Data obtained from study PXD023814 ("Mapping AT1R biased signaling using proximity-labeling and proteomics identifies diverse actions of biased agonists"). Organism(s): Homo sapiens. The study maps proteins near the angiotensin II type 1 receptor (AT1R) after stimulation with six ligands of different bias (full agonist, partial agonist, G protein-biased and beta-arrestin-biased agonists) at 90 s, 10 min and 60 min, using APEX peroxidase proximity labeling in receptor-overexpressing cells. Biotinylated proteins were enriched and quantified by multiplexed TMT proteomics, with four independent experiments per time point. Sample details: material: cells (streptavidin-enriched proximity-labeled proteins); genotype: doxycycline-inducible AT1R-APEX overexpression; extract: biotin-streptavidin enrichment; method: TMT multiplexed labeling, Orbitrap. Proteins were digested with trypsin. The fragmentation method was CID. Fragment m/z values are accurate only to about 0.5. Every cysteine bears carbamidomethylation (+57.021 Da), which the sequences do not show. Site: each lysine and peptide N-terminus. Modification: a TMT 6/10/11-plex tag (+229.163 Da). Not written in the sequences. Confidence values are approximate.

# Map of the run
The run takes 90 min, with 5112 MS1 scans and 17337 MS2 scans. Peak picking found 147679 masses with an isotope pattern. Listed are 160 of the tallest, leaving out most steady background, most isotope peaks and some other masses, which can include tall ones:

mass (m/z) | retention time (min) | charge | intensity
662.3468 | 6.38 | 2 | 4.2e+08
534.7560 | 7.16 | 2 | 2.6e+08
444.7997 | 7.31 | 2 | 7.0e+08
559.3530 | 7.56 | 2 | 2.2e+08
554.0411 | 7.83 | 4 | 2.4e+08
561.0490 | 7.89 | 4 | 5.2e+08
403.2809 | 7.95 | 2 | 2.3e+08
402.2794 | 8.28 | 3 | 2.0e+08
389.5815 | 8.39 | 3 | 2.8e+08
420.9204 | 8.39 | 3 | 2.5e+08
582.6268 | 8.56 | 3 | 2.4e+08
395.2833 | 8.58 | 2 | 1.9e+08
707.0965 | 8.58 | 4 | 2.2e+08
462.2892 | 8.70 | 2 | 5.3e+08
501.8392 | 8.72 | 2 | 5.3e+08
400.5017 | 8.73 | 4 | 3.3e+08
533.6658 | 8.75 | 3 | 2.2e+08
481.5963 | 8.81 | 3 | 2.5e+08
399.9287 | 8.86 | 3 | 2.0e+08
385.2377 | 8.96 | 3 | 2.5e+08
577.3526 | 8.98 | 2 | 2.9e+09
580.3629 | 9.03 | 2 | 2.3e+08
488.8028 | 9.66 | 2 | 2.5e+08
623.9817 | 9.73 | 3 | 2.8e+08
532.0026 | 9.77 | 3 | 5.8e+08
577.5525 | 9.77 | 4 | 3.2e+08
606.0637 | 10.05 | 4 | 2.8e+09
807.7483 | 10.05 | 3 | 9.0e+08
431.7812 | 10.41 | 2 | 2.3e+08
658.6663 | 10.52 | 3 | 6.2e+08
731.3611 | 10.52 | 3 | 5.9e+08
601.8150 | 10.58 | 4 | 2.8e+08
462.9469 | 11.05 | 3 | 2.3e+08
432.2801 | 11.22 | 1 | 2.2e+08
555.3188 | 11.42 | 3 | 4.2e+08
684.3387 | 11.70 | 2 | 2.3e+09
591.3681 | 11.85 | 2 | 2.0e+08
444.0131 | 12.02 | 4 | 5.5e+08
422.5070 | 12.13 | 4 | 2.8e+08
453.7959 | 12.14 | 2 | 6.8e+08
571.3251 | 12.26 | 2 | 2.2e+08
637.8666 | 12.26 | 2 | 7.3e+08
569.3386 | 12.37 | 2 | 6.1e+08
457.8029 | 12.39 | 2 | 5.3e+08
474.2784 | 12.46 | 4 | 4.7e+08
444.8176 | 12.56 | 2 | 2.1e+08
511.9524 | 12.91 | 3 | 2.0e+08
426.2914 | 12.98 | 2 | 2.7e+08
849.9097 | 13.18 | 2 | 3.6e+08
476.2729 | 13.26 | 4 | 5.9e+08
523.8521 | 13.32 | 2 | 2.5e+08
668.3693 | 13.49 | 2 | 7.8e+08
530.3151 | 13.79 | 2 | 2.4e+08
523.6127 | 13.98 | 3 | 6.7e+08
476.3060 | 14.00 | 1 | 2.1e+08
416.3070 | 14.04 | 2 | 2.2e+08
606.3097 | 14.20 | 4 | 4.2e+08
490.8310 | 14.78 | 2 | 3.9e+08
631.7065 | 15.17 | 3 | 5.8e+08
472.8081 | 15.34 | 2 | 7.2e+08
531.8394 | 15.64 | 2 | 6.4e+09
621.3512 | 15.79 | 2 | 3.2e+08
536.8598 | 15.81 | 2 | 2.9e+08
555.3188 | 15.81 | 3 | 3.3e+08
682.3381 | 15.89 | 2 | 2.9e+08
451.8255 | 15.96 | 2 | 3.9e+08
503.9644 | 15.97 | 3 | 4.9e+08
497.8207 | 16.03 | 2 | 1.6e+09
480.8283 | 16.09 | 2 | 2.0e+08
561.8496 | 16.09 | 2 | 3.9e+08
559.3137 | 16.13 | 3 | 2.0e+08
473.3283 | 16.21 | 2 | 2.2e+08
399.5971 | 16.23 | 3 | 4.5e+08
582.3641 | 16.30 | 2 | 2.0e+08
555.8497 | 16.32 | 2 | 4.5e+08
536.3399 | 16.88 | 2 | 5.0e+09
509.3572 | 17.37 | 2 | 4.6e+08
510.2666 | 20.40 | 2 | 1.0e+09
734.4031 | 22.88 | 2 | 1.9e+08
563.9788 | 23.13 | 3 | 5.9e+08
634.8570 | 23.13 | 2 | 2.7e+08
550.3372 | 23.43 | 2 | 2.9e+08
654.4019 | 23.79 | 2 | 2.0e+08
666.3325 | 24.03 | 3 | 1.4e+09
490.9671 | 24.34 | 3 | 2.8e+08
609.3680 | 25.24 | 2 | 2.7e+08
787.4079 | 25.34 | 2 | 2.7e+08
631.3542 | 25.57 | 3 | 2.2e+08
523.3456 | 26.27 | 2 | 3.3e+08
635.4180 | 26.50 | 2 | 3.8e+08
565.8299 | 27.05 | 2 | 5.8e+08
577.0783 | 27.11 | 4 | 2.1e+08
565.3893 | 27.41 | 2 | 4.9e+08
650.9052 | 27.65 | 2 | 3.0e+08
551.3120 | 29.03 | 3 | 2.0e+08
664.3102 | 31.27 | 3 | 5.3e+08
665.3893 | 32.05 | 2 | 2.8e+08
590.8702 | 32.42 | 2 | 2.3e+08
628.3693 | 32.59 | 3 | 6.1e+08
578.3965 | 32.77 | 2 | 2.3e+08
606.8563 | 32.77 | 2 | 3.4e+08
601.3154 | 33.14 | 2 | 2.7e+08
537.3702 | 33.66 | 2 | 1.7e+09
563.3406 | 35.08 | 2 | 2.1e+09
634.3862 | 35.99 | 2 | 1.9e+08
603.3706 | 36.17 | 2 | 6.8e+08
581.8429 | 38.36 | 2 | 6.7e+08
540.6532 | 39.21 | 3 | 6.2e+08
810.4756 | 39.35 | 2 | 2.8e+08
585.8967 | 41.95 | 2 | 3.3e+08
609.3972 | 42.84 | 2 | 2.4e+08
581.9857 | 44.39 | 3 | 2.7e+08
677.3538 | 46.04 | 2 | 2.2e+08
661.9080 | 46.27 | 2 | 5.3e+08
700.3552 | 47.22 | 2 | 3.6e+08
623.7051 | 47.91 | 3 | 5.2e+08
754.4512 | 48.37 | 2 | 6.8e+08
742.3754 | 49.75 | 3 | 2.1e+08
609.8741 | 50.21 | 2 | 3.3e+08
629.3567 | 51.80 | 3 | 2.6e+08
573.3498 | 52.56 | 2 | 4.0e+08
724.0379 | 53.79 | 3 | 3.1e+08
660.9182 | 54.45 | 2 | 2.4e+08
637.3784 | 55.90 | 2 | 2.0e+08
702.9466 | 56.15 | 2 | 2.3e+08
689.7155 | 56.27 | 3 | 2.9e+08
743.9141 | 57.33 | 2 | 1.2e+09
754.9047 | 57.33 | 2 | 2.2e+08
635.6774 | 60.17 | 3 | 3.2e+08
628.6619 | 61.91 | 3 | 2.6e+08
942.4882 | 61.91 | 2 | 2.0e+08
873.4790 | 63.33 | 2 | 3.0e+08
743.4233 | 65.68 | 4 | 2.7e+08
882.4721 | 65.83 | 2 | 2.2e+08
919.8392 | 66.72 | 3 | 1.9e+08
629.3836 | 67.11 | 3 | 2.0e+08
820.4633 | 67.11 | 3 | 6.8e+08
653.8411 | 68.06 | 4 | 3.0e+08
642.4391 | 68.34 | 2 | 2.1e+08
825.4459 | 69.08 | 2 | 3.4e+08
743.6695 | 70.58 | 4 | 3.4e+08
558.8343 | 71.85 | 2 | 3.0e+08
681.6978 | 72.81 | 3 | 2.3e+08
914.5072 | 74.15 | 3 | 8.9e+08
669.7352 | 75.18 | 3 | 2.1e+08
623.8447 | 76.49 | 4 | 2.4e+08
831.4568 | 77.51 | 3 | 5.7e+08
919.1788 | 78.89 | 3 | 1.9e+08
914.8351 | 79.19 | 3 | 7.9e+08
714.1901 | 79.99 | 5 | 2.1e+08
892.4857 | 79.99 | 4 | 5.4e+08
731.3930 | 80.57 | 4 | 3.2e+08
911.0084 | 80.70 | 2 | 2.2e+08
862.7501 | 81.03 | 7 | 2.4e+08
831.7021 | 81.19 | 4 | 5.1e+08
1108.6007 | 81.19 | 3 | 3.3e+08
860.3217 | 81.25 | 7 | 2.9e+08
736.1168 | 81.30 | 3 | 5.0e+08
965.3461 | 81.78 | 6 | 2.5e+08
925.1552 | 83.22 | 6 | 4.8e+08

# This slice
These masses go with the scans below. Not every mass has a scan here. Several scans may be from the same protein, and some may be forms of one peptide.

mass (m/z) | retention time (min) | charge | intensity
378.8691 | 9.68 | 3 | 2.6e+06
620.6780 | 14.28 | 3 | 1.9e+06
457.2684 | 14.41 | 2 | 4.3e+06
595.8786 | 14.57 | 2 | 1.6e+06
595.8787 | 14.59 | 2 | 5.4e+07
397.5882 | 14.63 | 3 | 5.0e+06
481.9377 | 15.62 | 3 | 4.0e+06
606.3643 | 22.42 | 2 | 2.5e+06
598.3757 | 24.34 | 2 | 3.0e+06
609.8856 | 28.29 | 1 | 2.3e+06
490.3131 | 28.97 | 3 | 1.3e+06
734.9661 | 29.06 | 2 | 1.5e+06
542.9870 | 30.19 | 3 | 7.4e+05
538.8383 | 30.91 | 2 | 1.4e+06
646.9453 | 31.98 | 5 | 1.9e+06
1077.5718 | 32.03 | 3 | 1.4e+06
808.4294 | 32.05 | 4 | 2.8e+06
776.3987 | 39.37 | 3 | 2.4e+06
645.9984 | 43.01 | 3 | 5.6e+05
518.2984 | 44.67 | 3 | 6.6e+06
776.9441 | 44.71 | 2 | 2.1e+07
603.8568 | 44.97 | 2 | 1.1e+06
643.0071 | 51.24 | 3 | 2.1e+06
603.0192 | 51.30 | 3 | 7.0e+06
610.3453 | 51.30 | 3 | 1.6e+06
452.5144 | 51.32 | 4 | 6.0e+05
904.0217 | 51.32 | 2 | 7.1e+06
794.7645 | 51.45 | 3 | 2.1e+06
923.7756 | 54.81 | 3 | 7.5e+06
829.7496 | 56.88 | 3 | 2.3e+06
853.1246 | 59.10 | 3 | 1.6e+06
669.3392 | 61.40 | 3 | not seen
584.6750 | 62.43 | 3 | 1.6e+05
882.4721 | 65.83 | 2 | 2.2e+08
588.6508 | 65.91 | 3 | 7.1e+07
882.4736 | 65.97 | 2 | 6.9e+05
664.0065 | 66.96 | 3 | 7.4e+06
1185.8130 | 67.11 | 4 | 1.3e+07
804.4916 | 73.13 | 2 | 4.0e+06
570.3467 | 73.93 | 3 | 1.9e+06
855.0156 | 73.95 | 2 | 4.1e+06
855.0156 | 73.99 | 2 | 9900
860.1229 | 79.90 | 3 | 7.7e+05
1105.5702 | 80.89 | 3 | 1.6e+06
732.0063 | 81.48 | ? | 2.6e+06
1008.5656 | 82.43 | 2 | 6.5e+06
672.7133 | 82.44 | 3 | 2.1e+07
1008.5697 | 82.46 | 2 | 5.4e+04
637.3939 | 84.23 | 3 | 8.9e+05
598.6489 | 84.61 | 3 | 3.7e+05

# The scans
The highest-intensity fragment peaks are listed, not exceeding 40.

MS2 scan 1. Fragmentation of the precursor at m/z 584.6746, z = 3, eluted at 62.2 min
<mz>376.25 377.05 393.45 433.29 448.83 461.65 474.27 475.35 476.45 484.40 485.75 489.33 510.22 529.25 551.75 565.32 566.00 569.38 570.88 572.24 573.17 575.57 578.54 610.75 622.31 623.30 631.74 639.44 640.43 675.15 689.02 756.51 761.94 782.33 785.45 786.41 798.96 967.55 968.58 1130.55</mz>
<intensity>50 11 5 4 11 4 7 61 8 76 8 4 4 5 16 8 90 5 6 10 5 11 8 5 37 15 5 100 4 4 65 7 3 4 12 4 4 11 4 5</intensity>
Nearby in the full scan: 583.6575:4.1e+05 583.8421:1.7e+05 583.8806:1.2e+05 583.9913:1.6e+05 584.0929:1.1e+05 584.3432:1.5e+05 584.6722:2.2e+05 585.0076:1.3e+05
Suggested sequence: DGGLPINAYFVK (confidence 99%)
Peak annotations: b10²⁺ at 639.44; b9²⁺ at 566.00; b8²⁺ at 484.40; b11²⁺ at 689.02; y2 at 475.35; y1 at 376.25; y3 at 622.31; y3 iso1 at 623.30; y4 at 785.45; b8 at 967.55; b7²⁺ at 448.83; b4 at 572.24; y2 iso1 at 476.45; y6²⁺ at 485.75; y4²⁺ at 393.45; b9 at 1130.55; y4 iso1 at 786.41; b8 iso1 at 968.58; b6 at 782.33

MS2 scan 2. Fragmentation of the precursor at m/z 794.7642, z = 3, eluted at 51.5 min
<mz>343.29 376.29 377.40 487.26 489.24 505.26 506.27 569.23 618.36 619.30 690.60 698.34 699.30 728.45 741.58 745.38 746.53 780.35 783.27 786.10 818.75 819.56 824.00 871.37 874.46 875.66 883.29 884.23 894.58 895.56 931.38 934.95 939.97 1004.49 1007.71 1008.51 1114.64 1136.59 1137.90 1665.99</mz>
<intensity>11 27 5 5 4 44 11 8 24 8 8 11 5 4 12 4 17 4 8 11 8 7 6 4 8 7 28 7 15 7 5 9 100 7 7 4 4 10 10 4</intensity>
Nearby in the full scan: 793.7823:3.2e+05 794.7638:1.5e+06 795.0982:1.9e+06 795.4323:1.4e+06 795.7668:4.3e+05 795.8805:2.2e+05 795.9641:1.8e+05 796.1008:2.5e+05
Suggested sequence: LPEEPVLEDEQQQLEK (confidence 99%)
Peak annotations: b14²⁺ at 939.97; y2 at 505.26; b13²⁺ at 883.29; y1 at 376.29; y3 at 618.36; b6 at 894.58; y2 iso1 at 506.27; b4 at 698.34; b1 at 343.29; y11-NH3²⁺ at 786.10; b8 at 1136.59; y3 iso1 at 619.30; y5 at 874.46; b3 at 569.23; b12²⁺ at 818.75; b15²⁺ at 1004.49; b6 iso1 at 895.56; b7 at 1007.71; y2-H2O at 487.26; y1 iso1 at 377.40; b4 iso1 at 699.30; y10²⁺ at 745.38; y7-NH3 at 1114.64; y4-H2O at 728.45

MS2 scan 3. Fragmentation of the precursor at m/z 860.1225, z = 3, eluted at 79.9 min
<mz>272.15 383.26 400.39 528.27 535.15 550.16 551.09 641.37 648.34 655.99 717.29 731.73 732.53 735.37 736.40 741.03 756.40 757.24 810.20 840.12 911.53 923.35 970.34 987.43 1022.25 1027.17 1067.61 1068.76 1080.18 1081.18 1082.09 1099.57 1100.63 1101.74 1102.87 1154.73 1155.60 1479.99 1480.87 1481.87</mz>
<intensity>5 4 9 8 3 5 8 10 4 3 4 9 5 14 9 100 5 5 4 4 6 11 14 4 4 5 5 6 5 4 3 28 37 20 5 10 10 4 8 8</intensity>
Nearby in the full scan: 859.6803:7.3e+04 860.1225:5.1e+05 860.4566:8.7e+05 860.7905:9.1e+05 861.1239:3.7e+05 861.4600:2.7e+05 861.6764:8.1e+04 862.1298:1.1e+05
Suggested sequence: TMWSPPGIPLDSPTEVLQQPR (confidence 99%)
Peak annotations: b8 at 1099.57; y8 at 970.34; b4 at 735.37; y5 at 641.37; y13-H2O²⁺ or y13-NH3²⁺ at 731.73; y3 at 400.39; y4 at 528.27; y2 at 272.15; y9 at 1067.61; b12²⁺ at 756.40; b3 at 648.34; b4-H2O at 717.29; y3-NH3 at 383.26

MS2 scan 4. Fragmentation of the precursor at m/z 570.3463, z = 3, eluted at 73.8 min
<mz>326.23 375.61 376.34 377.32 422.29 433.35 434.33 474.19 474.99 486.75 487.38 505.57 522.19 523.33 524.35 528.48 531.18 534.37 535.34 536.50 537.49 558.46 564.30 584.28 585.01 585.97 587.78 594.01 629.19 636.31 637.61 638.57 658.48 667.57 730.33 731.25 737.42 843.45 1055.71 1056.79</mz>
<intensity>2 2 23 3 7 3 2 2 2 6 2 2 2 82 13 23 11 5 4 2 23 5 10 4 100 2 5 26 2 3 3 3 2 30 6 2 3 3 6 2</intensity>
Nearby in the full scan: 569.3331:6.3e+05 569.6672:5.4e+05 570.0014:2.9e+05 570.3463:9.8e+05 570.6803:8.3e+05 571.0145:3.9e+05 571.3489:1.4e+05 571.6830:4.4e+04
Suggested sequence: TGLTQIETLFK (confidence 99%)
Peak annotations: b9-H2O²⁺ at 585.01; y2 at 523.33; b10²⁺ at 667.57; b9²⁺ at 594.01; b8²⁺ at 537.49; y1 at 376.34; b8-H2O²⁺ at 528.48; y2 iso1 at 524.35; parent-H2O³⁺ at 564.30; b6²⁺ at 422.29; b7²⁺ at 486.75; b5 at 730.33; b4-H2O at 584.28; y3 at 636.31; y4 at 737.42; y1 iso1 at 377.32; b6 at 843.45; b5 iso1 at 731.25

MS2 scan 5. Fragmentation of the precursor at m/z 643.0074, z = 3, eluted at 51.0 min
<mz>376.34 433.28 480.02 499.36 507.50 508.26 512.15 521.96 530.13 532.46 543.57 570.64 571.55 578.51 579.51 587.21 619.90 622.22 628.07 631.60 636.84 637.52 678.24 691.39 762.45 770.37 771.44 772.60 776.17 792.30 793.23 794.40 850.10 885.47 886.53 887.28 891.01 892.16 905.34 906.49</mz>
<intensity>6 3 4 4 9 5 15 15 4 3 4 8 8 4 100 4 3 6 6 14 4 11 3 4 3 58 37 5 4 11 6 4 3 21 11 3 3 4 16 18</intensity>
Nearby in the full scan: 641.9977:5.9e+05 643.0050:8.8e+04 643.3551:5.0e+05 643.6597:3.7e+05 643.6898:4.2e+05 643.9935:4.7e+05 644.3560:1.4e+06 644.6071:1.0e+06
Suggested sequence: DFWNLHDPTALNVR (confidence 90%)
Peak annotations: b7²⁺ at 579.51; y7 or b11²⁺ at 770.37; y8 at 885.47; b5 at 905.34; b6²⁺ at 521.96; y9²⁺ at 512.15; y8 iso1 at 886.53; b4 at 792.30; b7-H2O²⁺ or b7-NH3²⁺ at 570.64; b4 iso1 at 793.23

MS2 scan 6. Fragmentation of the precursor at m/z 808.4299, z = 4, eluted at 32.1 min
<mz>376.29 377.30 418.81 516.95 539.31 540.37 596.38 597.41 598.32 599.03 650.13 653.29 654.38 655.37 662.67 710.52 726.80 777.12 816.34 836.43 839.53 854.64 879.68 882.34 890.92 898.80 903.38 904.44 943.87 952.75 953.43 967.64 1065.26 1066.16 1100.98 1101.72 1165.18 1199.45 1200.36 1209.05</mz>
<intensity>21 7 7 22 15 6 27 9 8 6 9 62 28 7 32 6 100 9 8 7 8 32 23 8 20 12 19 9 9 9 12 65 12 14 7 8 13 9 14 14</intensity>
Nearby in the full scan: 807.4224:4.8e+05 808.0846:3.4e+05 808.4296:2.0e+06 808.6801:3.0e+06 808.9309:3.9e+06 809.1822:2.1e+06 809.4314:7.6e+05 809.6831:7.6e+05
Suggested sequence: HIPTSAPVYQQPQQQPVAQSYGGYK (confidence 99%)
Peak annotations: b11²⁺ at 726.80; y4 at 653.29; b10²⁺ at 662.67; y4 iso1 at 654.38; y3 at 596.38; b8²⁺ at 516.95; y1 at 376.29; y14²⁺ at 890.92; y6 at 903.38; y2 at 539.31; b17²⁺ at 1065.26; y6 iso1 at 904.44; y3 iso1 at 597.41; y5 at 816.34; b6 at 836.43; b6²⁺ at 418.81; y1 iso1 at 377.30; b18²⁺ at 1100.98; y2 iso1 at 540.37

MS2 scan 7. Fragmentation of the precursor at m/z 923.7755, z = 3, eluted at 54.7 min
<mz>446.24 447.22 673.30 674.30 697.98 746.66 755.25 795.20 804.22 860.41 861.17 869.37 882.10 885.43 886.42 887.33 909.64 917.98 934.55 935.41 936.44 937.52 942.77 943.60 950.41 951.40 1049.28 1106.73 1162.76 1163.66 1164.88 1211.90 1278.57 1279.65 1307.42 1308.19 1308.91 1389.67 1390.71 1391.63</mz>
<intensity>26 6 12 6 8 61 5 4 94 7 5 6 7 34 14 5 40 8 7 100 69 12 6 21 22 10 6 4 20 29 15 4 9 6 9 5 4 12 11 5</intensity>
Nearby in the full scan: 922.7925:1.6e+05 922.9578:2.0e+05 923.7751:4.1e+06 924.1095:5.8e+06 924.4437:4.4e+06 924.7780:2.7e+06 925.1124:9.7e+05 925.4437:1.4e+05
Suggested sequence: TDLNPDNLQGGDDLDPNYVLSSR + a sodium ion in place of a proton (+21.982 Da) (site open) (confidence 40%); something else (confidence 60%)
Peak annotations: y8 at 935.41; b13²⁺ at 804.22; y8 iso1 at 936.44; b12²⁺ at 746.66; b6 at 885.43; y10 at 1163.66; b2 at 446.24; y21²⁺ at 1162.76; b6 iso1 at 886.42; b4 at 673.30; y11 at 1278.57; b14²⁺ at 860.41; y17²⁺ at 942.77; b4 iso1 at 674.30; b2 iso1 at 447.22

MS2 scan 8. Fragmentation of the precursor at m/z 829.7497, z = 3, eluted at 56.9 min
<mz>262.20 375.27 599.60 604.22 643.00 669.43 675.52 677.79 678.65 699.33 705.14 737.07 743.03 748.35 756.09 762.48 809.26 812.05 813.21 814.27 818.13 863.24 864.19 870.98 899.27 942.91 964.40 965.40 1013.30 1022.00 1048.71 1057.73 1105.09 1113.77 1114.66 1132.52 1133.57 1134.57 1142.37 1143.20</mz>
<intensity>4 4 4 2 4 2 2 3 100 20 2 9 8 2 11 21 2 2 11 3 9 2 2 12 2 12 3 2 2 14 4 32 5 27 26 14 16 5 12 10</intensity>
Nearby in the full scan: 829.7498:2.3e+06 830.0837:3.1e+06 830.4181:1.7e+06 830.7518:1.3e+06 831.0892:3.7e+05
Suggested sequence: YVLTGRYDSAPATDGSGTALGW (confidence 99%)
Peak annotations: b10²⁺ at 678.65; b20²⁺ at 1113.77; b12²⁺ at 762.48; b18²⁺ at 1022.00; y12 at 1132.52; b21²⁺ at 1142.37; b16²⁺ at 942.91; b13²⁺ at 813.21; b9²⁺ at 643.00; y3 at 375.27; y2 at 262.20; b8²⁺ at 599.60; y10 at 964.40; y10 iso1 at 965.40; b15²⁺ at 899.27; y8 at 748.35

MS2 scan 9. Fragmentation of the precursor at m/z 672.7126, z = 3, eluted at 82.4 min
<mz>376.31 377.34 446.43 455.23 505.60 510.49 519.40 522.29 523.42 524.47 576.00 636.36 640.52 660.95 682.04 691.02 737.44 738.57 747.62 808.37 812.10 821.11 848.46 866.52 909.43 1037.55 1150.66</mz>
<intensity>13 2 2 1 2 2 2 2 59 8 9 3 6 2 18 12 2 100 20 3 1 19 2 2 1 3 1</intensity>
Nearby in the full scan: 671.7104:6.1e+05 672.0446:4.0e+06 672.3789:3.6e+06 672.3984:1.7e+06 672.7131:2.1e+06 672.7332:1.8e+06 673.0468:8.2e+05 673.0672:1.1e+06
Compared with scan 4, the neutral mass is about 307.10 Da heavier. Recurring here: that scan's y1, y2, y3 and y4. Moved by the same mass, divided by the ion's charge: that scan's b5 to 1037.55 (b7 here), b6 to 1150.66 (b8 here), b6²⁺ to 576.00 (b8²⁺ here), b7²⁺ to 640.52 (b9²⁺ here), b8²⁺ to 691.02 (b10²⁺ here).
Suggested sequence: FCTGLTQIETLFK (confidence 99%)
Peak annotations: b11-H2O²⁺ at 738.57; y2 at 523.42; b11²⁺ at 747.62; b12²⁺ at 821.11; b10-H2O²⁺ at 682.04; y1 at 376.31; b10²⁺ at 691.02; b8²⁺ at 576.00; y2 iso1 at 524.47; b9²⁺ at 640.52; b7 at 1037.55; y3 at 636.36; b5 at 808.37; y4 at 737.44; y5 at 866.52; b6 at 909.43; b8 at 1150.66

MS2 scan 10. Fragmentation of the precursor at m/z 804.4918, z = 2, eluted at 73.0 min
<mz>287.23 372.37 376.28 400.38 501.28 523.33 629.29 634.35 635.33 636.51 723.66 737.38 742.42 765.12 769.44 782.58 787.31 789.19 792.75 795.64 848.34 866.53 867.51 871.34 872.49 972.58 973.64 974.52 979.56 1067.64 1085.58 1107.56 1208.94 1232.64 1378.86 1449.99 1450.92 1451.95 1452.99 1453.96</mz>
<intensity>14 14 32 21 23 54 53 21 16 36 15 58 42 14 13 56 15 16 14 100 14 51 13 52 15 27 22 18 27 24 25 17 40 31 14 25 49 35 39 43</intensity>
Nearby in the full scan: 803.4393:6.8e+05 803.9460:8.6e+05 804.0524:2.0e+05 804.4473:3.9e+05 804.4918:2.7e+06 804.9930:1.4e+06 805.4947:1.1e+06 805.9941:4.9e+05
Compared with scan 4, this peptide measures about 101.05 Da lighter. Shared peaks include that scan's y1, y2, y3 and y4. Shifted by that mass: that scan's b5 to 629.29 (b4 here), b6 to 742.42 (b5 here).
Suggested sequence: GLTQIETLFK (confidence 99%)
Peak annotations: parent-H2O²⁺ at 795.64; y4 at 737.38; y2 at 523.33; b4 at 629.29; b6 at 871.34; y5 at 866.53; b5 at 742.42; y3 at 636.51; y1 at 376.28; b9 at 1232.64; y6 at 979.56; b7 at 972.58; b8 at 1085.58; b8-H2O at 1067.64; b3 at 501.28; b2 at 400.38; y7 at 1107.56; b6 iso1 at 872.49; a2 at 372.37; b1 at 287.23; y5 iso1 at 867.51

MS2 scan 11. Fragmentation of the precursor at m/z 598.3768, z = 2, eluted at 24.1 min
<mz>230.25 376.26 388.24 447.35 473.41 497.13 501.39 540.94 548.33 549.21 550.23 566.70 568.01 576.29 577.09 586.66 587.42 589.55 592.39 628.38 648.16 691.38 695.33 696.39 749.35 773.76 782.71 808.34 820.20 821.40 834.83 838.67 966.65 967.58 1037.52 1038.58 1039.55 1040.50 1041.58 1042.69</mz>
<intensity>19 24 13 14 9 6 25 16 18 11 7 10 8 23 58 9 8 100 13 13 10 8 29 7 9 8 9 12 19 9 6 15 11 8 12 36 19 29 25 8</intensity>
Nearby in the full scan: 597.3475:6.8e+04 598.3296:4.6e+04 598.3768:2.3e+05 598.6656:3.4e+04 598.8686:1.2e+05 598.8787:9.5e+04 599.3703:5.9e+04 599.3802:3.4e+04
Suggested sequence: GTIFTAK (confidence 99%)
Peak annotations: parent-H2O²⁺ at 589.55; y4 at 695.33; b3 at 501.39; y1 at 376.26; y3 at 548.33; y2 at 447.35; b2 at 388.24; y5 at 808.34; a3 at 473.41; b5 at 749.35; y4 iso1 at 696.39

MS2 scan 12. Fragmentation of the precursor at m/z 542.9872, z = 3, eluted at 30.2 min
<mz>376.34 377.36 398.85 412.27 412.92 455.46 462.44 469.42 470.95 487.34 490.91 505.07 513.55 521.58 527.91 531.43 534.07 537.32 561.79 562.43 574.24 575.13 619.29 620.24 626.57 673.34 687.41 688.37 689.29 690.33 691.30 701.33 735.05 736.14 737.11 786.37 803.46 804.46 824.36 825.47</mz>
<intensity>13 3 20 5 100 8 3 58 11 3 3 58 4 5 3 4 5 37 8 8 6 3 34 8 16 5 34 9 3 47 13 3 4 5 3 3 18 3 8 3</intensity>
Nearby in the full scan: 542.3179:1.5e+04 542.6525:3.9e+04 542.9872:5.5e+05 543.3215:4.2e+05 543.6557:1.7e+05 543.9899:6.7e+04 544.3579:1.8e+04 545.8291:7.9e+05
Suggested sequence: ACLLHLANEK (confidence 99%)
Peak annotations: b5²⁺ at 412.92; b7²⁺ or y2 at 505.07; b6²⁺ at 469.42; y4 at 690.33; parent-H2O³⁺ at 537.32; b4 at 687.41; y3 at 619.29; y5 at 803.46; b9²⁺ at 626.57; y1 at 376.34; y4 iso1 at 691.30; y6²⁺ at 470.95; b4 iso1 at 688.37; b5 at 824.36; y3 iso1 at 620.24; b8²⁺ at 561.79; b3 at 574.24; y4-NH3 at 673.34; y5 iso1 at 804.46; b3 iso1 at 575.13; y1 iso1 at 377.36; y2-H2O at 487.34; b5 iso1 at 825.47

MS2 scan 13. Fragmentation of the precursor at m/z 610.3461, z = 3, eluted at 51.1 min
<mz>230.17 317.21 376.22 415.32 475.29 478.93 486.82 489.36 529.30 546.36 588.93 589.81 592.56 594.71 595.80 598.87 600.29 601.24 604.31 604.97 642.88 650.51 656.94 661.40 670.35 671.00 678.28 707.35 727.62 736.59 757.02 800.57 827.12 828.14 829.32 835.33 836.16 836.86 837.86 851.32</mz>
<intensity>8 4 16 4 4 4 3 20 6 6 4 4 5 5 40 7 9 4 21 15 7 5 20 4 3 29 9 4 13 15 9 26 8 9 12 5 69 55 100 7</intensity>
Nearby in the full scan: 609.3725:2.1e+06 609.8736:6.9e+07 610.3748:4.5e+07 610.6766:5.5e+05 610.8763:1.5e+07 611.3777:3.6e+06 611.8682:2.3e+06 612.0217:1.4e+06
Suggested sequence: SVNFSLTPNEIK and a sodium ion in place of a proton (+21.982 Da), position not fixed by the fragments (confidence 40%); something else (confidence 60%)
Peak annotations: b9²⁺ at 595.80; b10²⁺ at 671.00; parent-H2O³⁺ at 604.31; y2 at 489.36; y1 at 376.22; b11²⁺ at 727.62; y11²⁺ at 757.02; y5 at 851.32; b8-H2O²⁺ at 529.30; y9²⁺ at 650.51; y10²⁺ at 707.35; b1 at 317.21

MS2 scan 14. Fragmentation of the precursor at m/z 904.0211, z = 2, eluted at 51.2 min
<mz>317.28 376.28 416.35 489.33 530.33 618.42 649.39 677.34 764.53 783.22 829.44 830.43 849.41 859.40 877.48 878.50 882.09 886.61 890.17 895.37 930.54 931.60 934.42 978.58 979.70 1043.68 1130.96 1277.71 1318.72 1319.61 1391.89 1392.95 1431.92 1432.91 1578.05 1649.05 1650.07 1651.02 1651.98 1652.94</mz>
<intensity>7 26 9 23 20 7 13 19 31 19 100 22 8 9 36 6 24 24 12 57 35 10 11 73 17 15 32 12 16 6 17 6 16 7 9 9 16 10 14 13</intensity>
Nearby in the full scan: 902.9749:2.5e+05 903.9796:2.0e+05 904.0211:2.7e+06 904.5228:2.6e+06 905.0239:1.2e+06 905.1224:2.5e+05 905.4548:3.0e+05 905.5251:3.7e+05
Suggested sequence: SVNFSLTPNEIK (confidence 99%)
Peak annotations: y5 at 829.44; b7 at 978.58; parent-H2O²⁺ at 895.37; b6 at 877.48; y6 at 930.54; b5 at 764.53; y1 at 376.28; y2 at 489.33; y5 iso1 at 830.43; b3 at 530.33; b4 at 677.34; y10 at 1391.89; b7 iso1 at 979.70; b11 at 1431.92; b10 at 1318.72; y7 at 1043.68; a4 at 649.39; y9 at 1277.71; y6 iso1 at 931.60; b2 at 416.35; a6 at 849.41; b11 iso1 at 1432.91; y3 at 618.42; b1 at 317.28; b10 iso1 at 1319.61; b6 iso1 at 878.50; y10 iso1 at 1392.95

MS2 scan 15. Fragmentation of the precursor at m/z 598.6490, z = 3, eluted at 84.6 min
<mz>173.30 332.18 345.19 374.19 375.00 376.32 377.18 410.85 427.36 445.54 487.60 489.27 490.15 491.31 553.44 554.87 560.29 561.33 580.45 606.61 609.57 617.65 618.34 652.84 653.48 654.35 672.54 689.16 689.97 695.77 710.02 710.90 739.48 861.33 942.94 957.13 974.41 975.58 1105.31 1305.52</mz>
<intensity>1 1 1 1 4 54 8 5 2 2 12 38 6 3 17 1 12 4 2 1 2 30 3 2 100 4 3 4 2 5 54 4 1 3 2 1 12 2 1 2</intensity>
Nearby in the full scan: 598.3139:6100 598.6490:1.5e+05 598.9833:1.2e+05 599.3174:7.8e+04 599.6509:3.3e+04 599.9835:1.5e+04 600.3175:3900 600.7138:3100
Suggested sequence: EMAQRMEQANK (confidence 60%); MEGDGSDSPVTIK (confidence 10%); something else (confidence 30%)
More than one sequence is compatible with the scan.
Peak annotations, assuming the first: b10²⁺ at 710.02; y1 at 376.32; y8²⁺ or b8²⁺ at 617.65; y7²⁺ or b7²⁺ at 553.44; y1 iso1 at 377.18

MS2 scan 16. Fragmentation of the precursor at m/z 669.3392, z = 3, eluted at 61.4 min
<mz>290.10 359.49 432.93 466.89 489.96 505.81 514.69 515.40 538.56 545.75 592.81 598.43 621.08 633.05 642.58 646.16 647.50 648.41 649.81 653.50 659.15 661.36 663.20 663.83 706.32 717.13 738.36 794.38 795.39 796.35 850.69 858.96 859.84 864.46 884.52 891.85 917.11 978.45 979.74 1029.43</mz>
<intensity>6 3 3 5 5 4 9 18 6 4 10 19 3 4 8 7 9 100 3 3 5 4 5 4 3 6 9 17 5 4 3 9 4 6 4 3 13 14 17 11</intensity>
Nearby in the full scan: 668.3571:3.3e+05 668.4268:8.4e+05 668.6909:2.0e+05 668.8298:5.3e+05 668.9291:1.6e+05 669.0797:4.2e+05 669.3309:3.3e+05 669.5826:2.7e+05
Suggested sequence: IM[+15.9949]INFNPHFDLEDR (confidence 99%)
Peak annotations: y6 or b11²⁺ at 794.38; b6 at 978.45; b12²⁺ at 858.96; y5 at 647.50; b10²⁺ at 738.36; y8²⁺ at 514.69; y2 at 290.10; b5 at 864.46

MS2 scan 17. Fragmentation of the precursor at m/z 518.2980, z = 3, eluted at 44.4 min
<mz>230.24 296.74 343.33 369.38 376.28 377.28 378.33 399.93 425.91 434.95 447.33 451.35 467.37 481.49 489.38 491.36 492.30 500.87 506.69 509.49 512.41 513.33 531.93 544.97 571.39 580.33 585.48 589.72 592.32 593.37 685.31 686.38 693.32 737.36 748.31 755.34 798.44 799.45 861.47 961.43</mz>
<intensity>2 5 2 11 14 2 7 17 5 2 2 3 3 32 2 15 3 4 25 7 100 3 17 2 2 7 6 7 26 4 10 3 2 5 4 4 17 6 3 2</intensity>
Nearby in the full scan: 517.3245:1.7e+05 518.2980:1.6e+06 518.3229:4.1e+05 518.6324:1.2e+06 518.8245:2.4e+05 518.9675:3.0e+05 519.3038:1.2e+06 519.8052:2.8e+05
Suggested sequence: PMINLYTDK (confidence 99%)
Peak annotations: parent-H2O³⁺ at 512.41; b6²⁺ at 481.49; y3 at 592.32; b7²⁺ at 531.93; b5 at 798.44; b5²⁺ at 399.93; y2 at 491.36; y1 at 376.28; y4-H2O²⁺ at 369.38; b4 at 685.31; y4²⁺ at 378.33; b8-H2O²⁺ at 580.33; b5 iso1 at 799.45; y4-H2O at 737.36; y3²⁺ at 296.74; y3 iso1 at 593.37; y4 at 755.34; b4 iso1 at 686.38; y2 iso1 at 492.30; b4²⁺ at 343.33; b6 at 961.43; y1 iso1 at 377.28; b3 at 571.39

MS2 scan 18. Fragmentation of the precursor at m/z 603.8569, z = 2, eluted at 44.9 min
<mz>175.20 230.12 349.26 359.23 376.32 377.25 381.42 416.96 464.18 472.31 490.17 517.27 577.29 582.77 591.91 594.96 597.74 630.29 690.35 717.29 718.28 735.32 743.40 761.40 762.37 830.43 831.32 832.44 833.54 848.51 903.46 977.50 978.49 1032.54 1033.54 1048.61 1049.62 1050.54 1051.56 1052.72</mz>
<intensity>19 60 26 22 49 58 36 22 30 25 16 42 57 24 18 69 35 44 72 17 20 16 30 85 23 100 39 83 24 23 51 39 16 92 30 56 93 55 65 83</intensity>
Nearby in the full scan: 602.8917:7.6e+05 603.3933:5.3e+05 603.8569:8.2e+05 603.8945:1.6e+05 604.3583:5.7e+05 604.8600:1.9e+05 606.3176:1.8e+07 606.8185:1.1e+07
Suggested sequence: FSLLAAAER (confidence 99%)
Peak annotations: y8 at 830.43; b8 at 1032.54; b5 at 761.40; b6 at 832.44; b4 at 690.35; parent-H2O²⁺ at 594.96; b1 at 377.25; b3 at 577.29; b7 at 903.46; y6 at 630.29; y5 at 517.27; y8 iso1 at 831.32; b2 at 464.18; b8 iso1 at 1033.54; y7 at 743.40; a1 at 349.26; b6 iso1 at 833.54; b5 iso1 at 762.37; y1 at 175.20

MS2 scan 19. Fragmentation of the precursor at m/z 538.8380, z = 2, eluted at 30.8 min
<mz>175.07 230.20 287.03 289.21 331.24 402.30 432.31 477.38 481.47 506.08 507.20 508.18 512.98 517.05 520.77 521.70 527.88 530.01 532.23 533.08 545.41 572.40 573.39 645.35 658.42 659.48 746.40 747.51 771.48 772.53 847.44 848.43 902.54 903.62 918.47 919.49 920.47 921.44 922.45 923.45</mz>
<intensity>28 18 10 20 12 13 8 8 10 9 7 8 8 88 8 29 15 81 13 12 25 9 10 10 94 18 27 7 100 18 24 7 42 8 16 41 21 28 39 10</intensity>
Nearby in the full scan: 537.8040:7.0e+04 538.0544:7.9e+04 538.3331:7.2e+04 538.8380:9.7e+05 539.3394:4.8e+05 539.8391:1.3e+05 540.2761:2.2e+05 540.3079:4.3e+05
Suggested sequence: TTLIIMR (confidence 99%)
Peak annotations: b5 at 771.48; b4 at 658.42; parent-H2O²⁺ at 530.01; b6 at 902.54; y1 at 175.07; y6 at 746.40; b3 at 545.41; b4 iso1 at 659.48; b5 iso1 at 772.53; y4 at 532.23; b1 at 331.24; y5 at 645.35; b2 at 432.31; b6 iso1 at 903.62; y6 iso1 at 747.51

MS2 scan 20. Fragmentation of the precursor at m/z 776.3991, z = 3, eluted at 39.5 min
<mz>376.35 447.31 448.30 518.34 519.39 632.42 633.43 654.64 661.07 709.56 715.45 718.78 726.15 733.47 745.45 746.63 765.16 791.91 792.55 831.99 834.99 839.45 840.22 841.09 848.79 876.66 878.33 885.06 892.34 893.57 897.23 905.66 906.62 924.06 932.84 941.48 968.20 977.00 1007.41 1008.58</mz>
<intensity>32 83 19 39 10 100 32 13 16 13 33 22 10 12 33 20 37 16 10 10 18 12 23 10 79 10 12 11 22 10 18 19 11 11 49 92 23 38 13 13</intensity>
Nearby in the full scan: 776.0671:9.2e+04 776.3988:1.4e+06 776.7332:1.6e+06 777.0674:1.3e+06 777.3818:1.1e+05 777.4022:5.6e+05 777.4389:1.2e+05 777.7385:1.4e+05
Suggested sequence: unassigned

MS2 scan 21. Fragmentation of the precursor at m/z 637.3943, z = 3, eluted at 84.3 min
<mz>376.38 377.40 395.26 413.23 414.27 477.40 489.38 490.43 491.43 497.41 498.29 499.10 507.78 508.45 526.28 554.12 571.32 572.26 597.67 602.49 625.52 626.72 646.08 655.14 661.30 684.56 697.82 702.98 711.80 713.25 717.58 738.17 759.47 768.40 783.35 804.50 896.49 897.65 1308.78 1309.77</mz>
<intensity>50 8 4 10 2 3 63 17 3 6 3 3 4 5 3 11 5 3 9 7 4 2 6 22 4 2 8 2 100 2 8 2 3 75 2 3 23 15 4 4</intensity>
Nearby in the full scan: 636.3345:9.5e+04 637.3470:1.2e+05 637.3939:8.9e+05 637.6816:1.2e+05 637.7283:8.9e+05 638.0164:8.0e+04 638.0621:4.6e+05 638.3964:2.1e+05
Suggested sequence: LDLPDLPLSDILK (confidence 99%)
Peak annotations: b11²⁺ at 711.80; b12²⁺ at 768.40; y2 at 489.38; y1 at 376.38; b6 at 896.49; b10²⁺ at 655.14; y2 iso1 at 490.43; b6 iso1 at 897.65; b8²⁺ at 554.12; b9²⁺ at 597.67; y4 at 717.58; y1 iso1 at 377.40; y3 at 602.49; b10-H2O²⁺ at 646.08; b7²⁺ at 497.41; b3 at 571.32; y7²⁺ at 507.78; b10 at 1308.78; b10 iso1 at 1309.77; y5 at 804.50; b5 at 783.35

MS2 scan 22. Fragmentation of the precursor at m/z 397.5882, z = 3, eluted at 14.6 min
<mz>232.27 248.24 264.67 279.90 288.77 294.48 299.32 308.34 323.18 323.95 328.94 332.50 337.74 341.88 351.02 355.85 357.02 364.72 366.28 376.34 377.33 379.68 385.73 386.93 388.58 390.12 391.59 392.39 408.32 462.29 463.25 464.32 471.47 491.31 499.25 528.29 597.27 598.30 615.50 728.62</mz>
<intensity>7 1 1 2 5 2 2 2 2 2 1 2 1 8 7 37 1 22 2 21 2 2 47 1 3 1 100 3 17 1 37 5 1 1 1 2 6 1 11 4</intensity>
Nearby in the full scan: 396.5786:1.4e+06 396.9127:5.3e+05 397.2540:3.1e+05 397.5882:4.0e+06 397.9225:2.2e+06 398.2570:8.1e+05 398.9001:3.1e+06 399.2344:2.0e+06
Suggested sequence: QLGSLSK (confidence 95%)
Peak annotations: parent-H2O³⁺ at 391.59; y2 at 463.25; b5-H2O²⁺ at 355.85; b5²⁺ at 364.72; y1 at 376.34; b6²⁺ or y6-H2O²⁺ at 408.32; b4 at 615.50; y2²⁺ at 232.27; y2 iso1 at 464.32; y3²⁺ at 288.77; b5 at 728.62; y1 iso1 at 377.33; b3 at 528.29

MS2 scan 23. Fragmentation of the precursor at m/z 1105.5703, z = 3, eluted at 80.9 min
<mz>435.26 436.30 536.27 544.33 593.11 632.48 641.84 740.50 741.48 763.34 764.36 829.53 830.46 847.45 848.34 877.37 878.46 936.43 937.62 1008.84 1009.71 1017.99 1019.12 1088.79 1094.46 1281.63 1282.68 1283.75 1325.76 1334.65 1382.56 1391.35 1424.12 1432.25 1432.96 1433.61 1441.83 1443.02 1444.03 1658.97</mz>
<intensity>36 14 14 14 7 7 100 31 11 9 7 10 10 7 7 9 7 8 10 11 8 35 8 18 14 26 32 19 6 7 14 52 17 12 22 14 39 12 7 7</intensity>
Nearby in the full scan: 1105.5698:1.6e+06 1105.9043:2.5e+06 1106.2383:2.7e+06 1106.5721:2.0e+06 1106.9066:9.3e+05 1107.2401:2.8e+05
Suggested sequence: NSLPVPVLETYNTCDTPPPLNNLTPYR (confidence 99%)
Peak annotations: y11²⁺ at 641.84; y3 at 435.26; b16²⁺ at 1017.99; b5 at 740.50; y11 at 1281.63; b3 at 544.33; y12 at 1382.56; y4 at 536.27; y3 iso1 at 436.30; b5 iso1 at 741.48; b16-H2O²⁺ at 1008.84; y14²⁺ or b13²⁺ at 829.53; y6 at 763.34; y7 at 877.37; b7 at 936.43; y10²⁺ at 593.11

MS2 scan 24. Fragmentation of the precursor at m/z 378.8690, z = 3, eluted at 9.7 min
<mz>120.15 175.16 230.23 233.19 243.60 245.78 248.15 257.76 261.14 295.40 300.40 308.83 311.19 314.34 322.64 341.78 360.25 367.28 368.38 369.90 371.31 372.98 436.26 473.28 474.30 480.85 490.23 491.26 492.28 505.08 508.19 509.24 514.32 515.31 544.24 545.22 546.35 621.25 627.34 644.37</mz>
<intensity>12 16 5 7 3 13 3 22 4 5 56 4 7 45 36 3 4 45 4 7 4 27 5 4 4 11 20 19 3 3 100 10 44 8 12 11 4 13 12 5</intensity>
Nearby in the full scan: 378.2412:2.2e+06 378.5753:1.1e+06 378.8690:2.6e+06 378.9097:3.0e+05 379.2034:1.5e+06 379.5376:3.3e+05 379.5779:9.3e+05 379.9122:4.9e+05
Suggested sequence: HFLMSDR (confidence 95%)
Peak annotations: y4 at 508.19; b3²⁺ at 314.34; b1 at 367.28; b2 at 514.32; parent-H2O³⁺ at 372.98; b2²⁺ at 257.76; y4-H2O at 490.23; y1 at 175.16; y4-H2O²⁺ at 245.78; y5 at 621.25; Imm-F at 120.15; b3 at 627.34; b6²⁺ at 480.85; y4 iso1 at 509.24; b2 iso1 at 515.31; y5²⁺ at 311.19; b1 iso1 at 368.38

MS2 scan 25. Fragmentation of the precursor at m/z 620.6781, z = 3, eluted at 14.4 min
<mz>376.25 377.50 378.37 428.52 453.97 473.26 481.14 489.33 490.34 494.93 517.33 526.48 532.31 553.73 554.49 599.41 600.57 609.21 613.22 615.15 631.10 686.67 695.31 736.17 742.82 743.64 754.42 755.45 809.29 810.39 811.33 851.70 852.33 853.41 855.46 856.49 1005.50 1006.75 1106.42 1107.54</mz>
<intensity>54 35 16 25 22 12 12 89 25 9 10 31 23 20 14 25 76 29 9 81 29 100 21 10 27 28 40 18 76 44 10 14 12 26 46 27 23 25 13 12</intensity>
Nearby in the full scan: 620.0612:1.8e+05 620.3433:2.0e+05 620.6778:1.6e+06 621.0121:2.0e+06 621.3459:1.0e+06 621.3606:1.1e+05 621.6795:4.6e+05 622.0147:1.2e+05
Suggested sequence: CAAYNPVTHQLK (confidence 99%)
Peak annotations: b10²⁺ at 686.67; y2 at 489.33; b5 at 809.29; y1 at 376.25; y5 at 855.46; b5 iso1 at 810.39; y4 at 754.42; y7²⁺ at 526.48; b11²⁺ at 742.82; y5 iso1 at 856.49; y2 iso1 at 490.34; y3-H2O at 599.41; y5²⁺ at 428.52; b3 at 532.31; b7 at 1005.50; b6²⁺ at 453.97; b4 at 695.31; b8²⁺ at 553.73; y4 iso1 at 755.45; b8 at 1106.42; y7-H2O²⁺ at 517.33; y11²⁺ at 736.17

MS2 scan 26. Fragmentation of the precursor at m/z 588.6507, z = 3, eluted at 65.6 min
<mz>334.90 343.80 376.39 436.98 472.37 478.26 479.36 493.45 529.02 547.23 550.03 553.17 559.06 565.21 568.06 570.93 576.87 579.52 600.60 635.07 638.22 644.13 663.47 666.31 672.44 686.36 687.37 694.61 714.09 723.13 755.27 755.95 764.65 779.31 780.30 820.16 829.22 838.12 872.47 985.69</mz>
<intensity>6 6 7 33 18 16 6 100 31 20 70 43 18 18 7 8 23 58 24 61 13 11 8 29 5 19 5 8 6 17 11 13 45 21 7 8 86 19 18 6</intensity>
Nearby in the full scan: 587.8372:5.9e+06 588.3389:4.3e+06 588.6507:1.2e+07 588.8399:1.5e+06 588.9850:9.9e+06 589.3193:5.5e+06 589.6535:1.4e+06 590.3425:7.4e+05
Suggested sequence: INTQWLLTSGTTEA (confidence 90%)
Peak annotations: b6²⁺ at 493.45; b13-H2O²⁺ at 829.22; b7²⁺ at 550.03; b9-H2O²⁺ at 635.07; b12-H2O²⁺ at 764.65; y7 at 666.31; b8²⁺ at 600.60; y8 at 779.31; y6-H2O at 547.23; b4 at 686.36; b13²⁺ at 838.12; b5 at 872.47; y6 at 565.21; b11²⁺ at 723.13; y5 at 478.26; b9²⁺ at 644.13; b10-H2O²⁺ at 663.47; y8 iso1 at 780.30; b11-H2O²⁺ at 714.09; b4²⁺ at 343.80; b6 at 985.69; y5 iso1 at 479.36; b4 iso1 at 687.37; b10²⁺ at 672.44

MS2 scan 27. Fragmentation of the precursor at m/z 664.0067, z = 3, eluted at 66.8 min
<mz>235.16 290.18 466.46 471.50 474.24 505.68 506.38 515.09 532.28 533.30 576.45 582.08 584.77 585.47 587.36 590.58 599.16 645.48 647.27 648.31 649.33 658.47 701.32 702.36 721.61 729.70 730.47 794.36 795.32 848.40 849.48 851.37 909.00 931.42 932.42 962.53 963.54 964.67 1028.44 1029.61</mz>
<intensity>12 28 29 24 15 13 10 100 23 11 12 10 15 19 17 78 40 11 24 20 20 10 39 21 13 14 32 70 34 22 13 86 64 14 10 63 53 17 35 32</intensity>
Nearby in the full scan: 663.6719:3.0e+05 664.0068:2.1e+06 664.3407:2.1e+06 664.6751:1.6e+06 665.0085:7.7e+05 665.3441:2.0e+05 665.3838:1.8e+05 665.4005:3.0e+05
Compared with scan 16, this peptide measures about 16.00 Da lighter. The peaks in common include scan 16's y2, y5 and y8²⁺. Shifted by that mass, divided by the ion's charge: that scan's b5 to 848.40, b6 to 962.53, b12²⁺ to 851.37.
Suggested sequence: IMINFNPHFDLEDR (confidence 99%)
Peak annotations: y8²⁺ at 515.09; b12²⁺ at 851.37; y6 at 794.36; b6 at 962.53; b8²⁺ at 599.16; b4 at 701.32; y8 at 1028.44; y6 iso1 at 795.32; y7²⁺ at 466.46; y2 at 290.18; y5 at 647.27; y4 at 532.28; b5 at 848.40; b3 at 587.36; b2 at 474.24; b10²⁺ at 729.70; y7 at 931.42; b5 iso1 at 849.48; y8-H2O²⁺ at 505.68; y10²⁺ at 645.48; y7 iso1 at 932.42

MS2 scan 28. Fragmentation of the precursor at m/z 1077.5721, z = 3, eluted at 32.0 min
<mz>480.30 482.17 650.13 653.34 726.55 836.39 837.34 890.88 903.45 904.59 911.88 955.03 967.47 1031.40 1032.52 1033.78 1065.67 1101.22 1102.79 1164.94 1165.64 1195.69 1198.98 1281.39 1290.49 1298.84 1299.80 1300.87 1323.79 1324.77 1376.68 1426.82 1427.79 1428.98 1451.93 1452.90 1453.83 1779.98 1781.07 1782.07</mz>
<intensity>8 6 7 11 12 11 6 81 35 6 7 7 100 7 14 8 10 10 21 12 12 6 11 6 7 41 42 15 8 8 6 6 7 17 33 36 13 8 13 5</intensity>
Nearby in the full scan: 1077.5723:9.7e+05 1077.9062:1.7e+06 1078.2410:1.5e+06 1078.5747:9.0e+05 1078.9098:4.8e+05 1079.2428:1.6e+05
The same neutral mass as scan 6, in a different charge state and at about the same time. The peaks in common include that scan's b6, b11²⁺, y4, y6 and y14²⁺.
Suggested sequence: HIPTSAPVYQQPQQQPVAQSYGGYK (confidence 99%)
Peak annotations: b15²⁺ at 967.47; y14²⁺ at 890.88; y10 at 1298.84; b11 iso1 at 1452.90; y6 at 903.45; b11 at 1451.93; y8 at 1102.79; b8 at 1032.52; b19²⁺ at 1164.94; b11²⁺ at 726.55; y4 at 653.34; b6 at 836.39; b10 iso1 at 1324.77; y14 at 1779.98; b10 at 1323.79; b2 at 480.30; y7 at 1031.40; y10²⁺ at 650.13; b9 at 1195.69; b6 iso1 at 837.34; y23²⁺ at 1376.68; y11 at 1426.82; y6 iso1 at 904.59

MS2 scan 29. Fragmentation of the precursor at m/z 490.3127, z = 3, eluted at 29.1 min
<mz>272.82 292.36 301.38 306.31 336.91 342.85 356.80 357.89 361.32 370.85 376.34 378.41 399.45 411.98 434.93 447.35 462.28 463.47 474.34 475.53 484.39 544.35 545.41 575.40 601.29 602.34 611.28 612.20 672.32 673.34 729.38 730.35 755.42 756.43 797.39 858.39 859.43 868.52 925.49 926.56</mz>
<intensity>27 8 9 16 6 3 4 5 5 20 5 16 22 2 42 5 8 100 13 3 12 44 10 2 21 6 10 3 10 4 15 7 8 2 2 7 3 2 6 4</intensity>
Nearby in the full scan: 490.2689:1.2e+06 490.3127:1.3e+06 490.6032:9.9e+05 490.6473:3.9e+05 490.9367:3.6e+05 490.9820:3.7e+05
Suggested sequence: AAAGIAAIGPAK (confidence 99%)
Peak annotations: b9²⁺ at 463.47; y3 at 544.35; b8²⁺ at 434.93; y3²⁺ at 272.82; y4 at 601.29; b7²⁺ at 378.41; parent-H2O³⁺ at 484.39; y3 iso1 at 545.41; y4²⁺ at 301.38; b7 at 755.42; y4 iso1 at 602.34; b9 at 925.49; y5²⁺ at 357.89; y2 at 447.35; y1 at 376.34; b9 iso1 at 926.56; b6²⁺ at 342.85; b8 at 868.52; b7 iso1 at 756.43

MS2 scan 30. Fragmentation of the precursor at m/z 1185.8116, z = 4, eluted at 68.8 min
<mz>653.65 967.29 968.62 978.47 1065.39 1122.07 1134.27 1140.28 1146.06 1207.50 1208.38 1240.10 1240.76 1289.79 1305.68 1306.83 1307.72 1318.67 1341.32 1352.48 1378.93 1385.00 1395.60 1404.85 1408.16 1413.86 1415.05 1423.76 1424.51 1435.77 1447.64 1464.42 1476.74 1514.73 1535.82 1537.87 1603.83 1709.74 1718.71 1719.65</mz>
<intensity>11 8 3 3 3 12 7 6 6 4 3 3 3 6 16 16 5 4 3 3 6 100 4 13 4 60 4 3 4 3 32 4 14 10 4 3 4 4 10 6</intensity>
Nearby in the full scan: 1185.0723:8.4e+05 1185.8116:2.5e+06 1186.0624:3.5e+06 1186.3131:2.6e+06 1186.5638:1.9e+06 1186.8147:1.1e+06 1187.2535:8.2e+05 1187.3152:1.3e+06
Suggested sequence: none found

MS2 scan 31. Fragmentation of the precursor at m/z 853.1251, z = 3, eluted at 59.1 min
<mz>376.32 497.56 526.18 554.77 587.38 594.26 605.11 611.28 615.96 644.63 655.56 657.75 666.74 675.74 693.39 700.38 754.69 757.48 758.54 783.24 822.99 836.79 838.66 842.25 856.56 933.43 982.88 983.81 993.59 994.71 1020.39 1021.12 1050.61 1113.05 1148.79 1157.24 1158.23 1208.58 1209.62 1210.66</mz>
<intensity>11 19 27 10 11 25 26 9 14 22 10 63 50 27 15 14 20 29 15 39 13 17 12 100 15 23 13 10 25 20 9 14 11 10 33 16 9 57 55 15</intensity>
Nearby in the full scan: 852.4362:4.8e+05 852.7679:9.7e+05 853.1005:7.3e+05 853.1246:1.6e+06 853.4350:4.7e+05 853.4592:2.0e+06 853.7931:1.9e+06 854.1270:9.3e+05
Suggested sequence: MLLIGVHGPTTPCEEVSMK (confidence 99%)
Peak annotations: y16³⁺ at 657.75; y8 at 1208.58; y8 iso1 at 1209.62; y12²⁺ at 783.24; b5 at 757.48; b11²⁺ at 675.74; y3 at 594.26; b7 at 993.59; y6-H2O or b15²⁺ at 933.43; y11²⁺ at 754.69; b7²⁺ at 497.56; b5 iso1 at 758.54; y4 at 693.39; b6 at 856.56; b10-H2O²⁺ at 615.96; b4 at 700.38; b16²⁺ at 982.88; b8 at 1050.61; b3 at 587.38; y1 at 376.32; y9²⁺ at 655.56

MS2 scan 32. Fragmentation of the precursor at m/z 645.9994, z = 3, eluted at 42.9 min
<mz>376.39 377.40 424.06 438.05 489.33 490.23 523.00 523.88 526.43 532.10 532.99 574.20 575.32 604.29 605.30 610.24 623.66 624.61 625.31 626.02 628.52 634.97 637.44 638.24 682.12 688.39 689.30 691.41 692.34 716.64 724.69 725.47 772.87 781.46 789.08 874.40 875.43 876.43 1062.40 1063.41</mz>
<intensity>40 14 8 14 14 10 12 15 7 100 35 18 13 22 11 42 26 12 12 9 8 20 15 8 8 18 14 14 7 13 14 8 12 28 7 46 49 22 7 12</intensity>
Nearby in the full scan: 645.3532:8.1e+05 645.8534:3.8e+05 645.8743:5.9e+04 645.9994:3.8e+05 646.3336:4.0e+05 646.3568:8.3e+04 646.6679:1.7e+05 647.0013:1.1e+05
Suggested sequence: CLANWPNCSDLK (confidence 99%)
Peak annotations: y7²⁺ at 532.10; b5 at 874.40; y1 at 376.39; b8²⁺ at 623.66; y3 at 604.29; b4 at 688.39; b3 at 574.20; y4 at 691.41; b10²⁺ at 724.69; y2 at 489.33; y1 iso1 at 377.40; y8²⁺ at 625.31; y3 iso1 at 605.30; y9²⁺ at 682.12; y7 at 1062.40; y4 iso1 at 692.34

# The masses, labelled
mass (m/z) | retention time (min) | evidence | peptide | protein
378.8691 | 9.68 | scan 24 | HFLMSDR | ARRB2
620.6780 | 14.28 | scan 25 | CAAYNPVTHQLK | CDON
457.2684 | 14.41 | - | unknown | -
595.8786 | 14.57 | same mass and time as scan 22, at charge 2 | QLGSLSK | WASF2
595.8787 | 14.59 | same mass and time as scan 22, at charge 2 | QLGSLSK | WASF2
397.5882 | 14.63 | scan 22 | QLGSLSK | WASF2
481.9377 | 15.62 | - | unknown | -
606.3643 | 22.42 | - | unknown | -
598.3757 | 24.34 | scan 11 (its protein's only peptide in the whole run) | GTIFTAK | BUB1 (rests on one peptide)
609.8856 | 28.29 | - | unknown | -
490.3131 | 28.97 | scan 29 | AAAGIAAIGPAK | MAP1B
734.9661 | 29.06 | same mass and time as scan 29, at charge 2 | AAAGIAAIGPAK | MAP1B
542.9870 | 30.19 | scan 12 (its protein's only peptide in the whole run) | ACLLHLANEK | NCAPH (rests on one peptide)
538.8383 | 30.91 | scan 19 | TTLIIMR | SRGAP2
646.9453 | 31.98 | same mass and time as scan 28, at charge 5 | HIPTSAPVYQQPQQQPVAQSYGGYK | LASP1
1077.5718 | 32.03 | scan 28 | HIPTSAPVYQQPQQQPVAQSYGGYK | LASP1
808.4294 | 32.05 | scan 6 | HIPTSAPVYQQPQQQPVAQSYGGYK | LASP1
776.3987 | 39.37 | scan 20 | unknown | -
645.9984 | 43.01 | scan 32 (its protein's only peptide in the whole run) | CLANWPNCSDLK | DEPDC1B (rests on one peptide)
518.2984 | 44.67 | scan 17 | PMINLYTDK | TAF15
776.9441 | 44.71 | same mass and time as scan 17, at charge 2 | PMINLYTDK | TAF15
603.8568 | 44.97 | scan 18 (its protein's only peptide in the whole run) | FSLLAAAER | CABLES1 (rests on one peptide)
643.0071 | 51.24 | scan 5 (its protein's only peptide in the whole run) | DFWNLHDPTALNVR | CASKIN2 (rests on one peptide)
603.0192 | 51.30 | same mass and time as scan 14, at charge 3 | SVNFSLTPNEIK | MAP1B
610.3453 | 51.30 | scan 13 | SVNFSLTPNEIK, carrying a sodium ion in place of a proton (+21.982 Da) at an undetermined site (only a guess) | MAP1B, if the peptide is right
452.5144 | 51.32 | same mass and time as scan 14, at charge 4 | SVNFSLTPNEIK | MAP1B
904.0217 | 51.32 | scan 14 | SVNFSLTPNEIK | MAP1B
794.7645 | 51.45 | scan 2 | LPEEPVLEDEQQQLEK | ITSN1
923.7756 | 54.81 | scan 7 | TDLNPDNLQGGDDLDPNYVLSSR with a sodium ion in place of a proton (+21.982 Da) (unlocalised) (only a guess) | CKB, if the peptide is right
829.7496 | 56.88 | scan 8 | YVLTGRYDSAPATDGSGTALGW | Streptavidin (P22629) of Streptomyces avidinii, a contaminant
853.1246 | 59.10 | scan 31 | MLLIGVHGPTTPCEEVSMK | FLNB
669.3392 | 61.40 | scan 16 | IM[+15.9949]INFNPHFDLEDR | NRP1
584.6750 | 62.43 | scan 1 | DGGLPINAYFVK | CDON
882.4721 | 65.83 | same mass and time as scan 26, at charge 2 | INTQWLLTSGTTEA | Streptavidin (P22629) of Streptomyces avidinii, a contaminant
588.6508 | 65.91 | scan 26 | INTQWLLTSGTTEA | Streptavidin (P22629) of Streptomyces avidinii, a contaminant
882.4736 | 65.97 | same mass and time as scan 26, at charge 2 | INTQWLLTSGTTEA | Streptavidin (P22629) of Streptomyces avidinii, a contaminant
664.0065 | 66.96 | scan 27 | IMINFNPHFDLEDR | NRP1
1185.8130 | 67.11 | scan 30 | unknown | -
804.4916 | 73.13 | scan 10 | GLTQIETLFK | CKB
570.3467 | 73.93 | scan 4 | TGLTQIETLFK | CKB
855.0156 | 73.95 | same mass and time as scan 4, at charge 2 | TGLTQIETLFK | CKB
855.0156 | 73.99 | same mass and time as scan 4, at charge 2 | TGLTQIETLFK | CKB
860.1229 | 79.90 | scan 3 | TMWSPPGIPLDSPTEVLQQPR | CDON
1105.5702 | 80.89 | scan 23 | NSLPVPVLETYNTCDTPPPLNNLTPYR | WASF2
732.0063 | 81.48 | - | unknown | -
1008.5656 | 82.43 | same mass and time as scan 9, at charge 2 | FCTGLTQIETLFK | CKB
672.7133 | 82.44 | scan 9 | FCTGLTQIETLFK | CKB
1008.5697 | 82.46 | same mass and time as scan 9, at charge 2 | FCTGLTQIETLFK | CKB
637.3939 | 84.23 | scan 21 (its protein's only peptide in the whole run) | LDLPDLPLSDILK | SPECC1 (rests on one peptide)
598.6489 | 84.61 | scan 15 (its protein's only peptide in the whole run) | EMAQRMEQANK (uncertain) | CCDC186, if the peptide is right (rests on one peptide)

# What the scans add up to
- Scans 1, 3 and 25: 3 peptides of Cell adhesion molecule-related/down-regulated by oncogenes (CDON, Q4KMG0). These scans cover residues 191-202, 603-614 and 1265-1285 of its 1287 residues.
- Scans 4, 9 and 10: 3 peptides of Creatine kinase B-type (CKB, P12277). These scans cover residues 253-265 of its 381 residues. Scan 7 may belong here too.
- Scans 8 and 26: 2 peptides of Streptavidin (P22629, Streptomyces avidinii), a common contaminant. These scans cover residues 78-99 and 128-141 of its 183 residues.
- Scans 14 and 29: 2 peptides of Microtubule-associated protein 1B (MAP1B, P46821). These scans cover residues 810-821 and 1276-1287 of its 2468 residues. Scan 13 may belong here too.
- Scans 22 and 23: 2 peptides of Actin-binding protein WASF2 (WASF2, Q9Y6W5). These scans cover residues 39-45 and 114-140 of its 498 residues.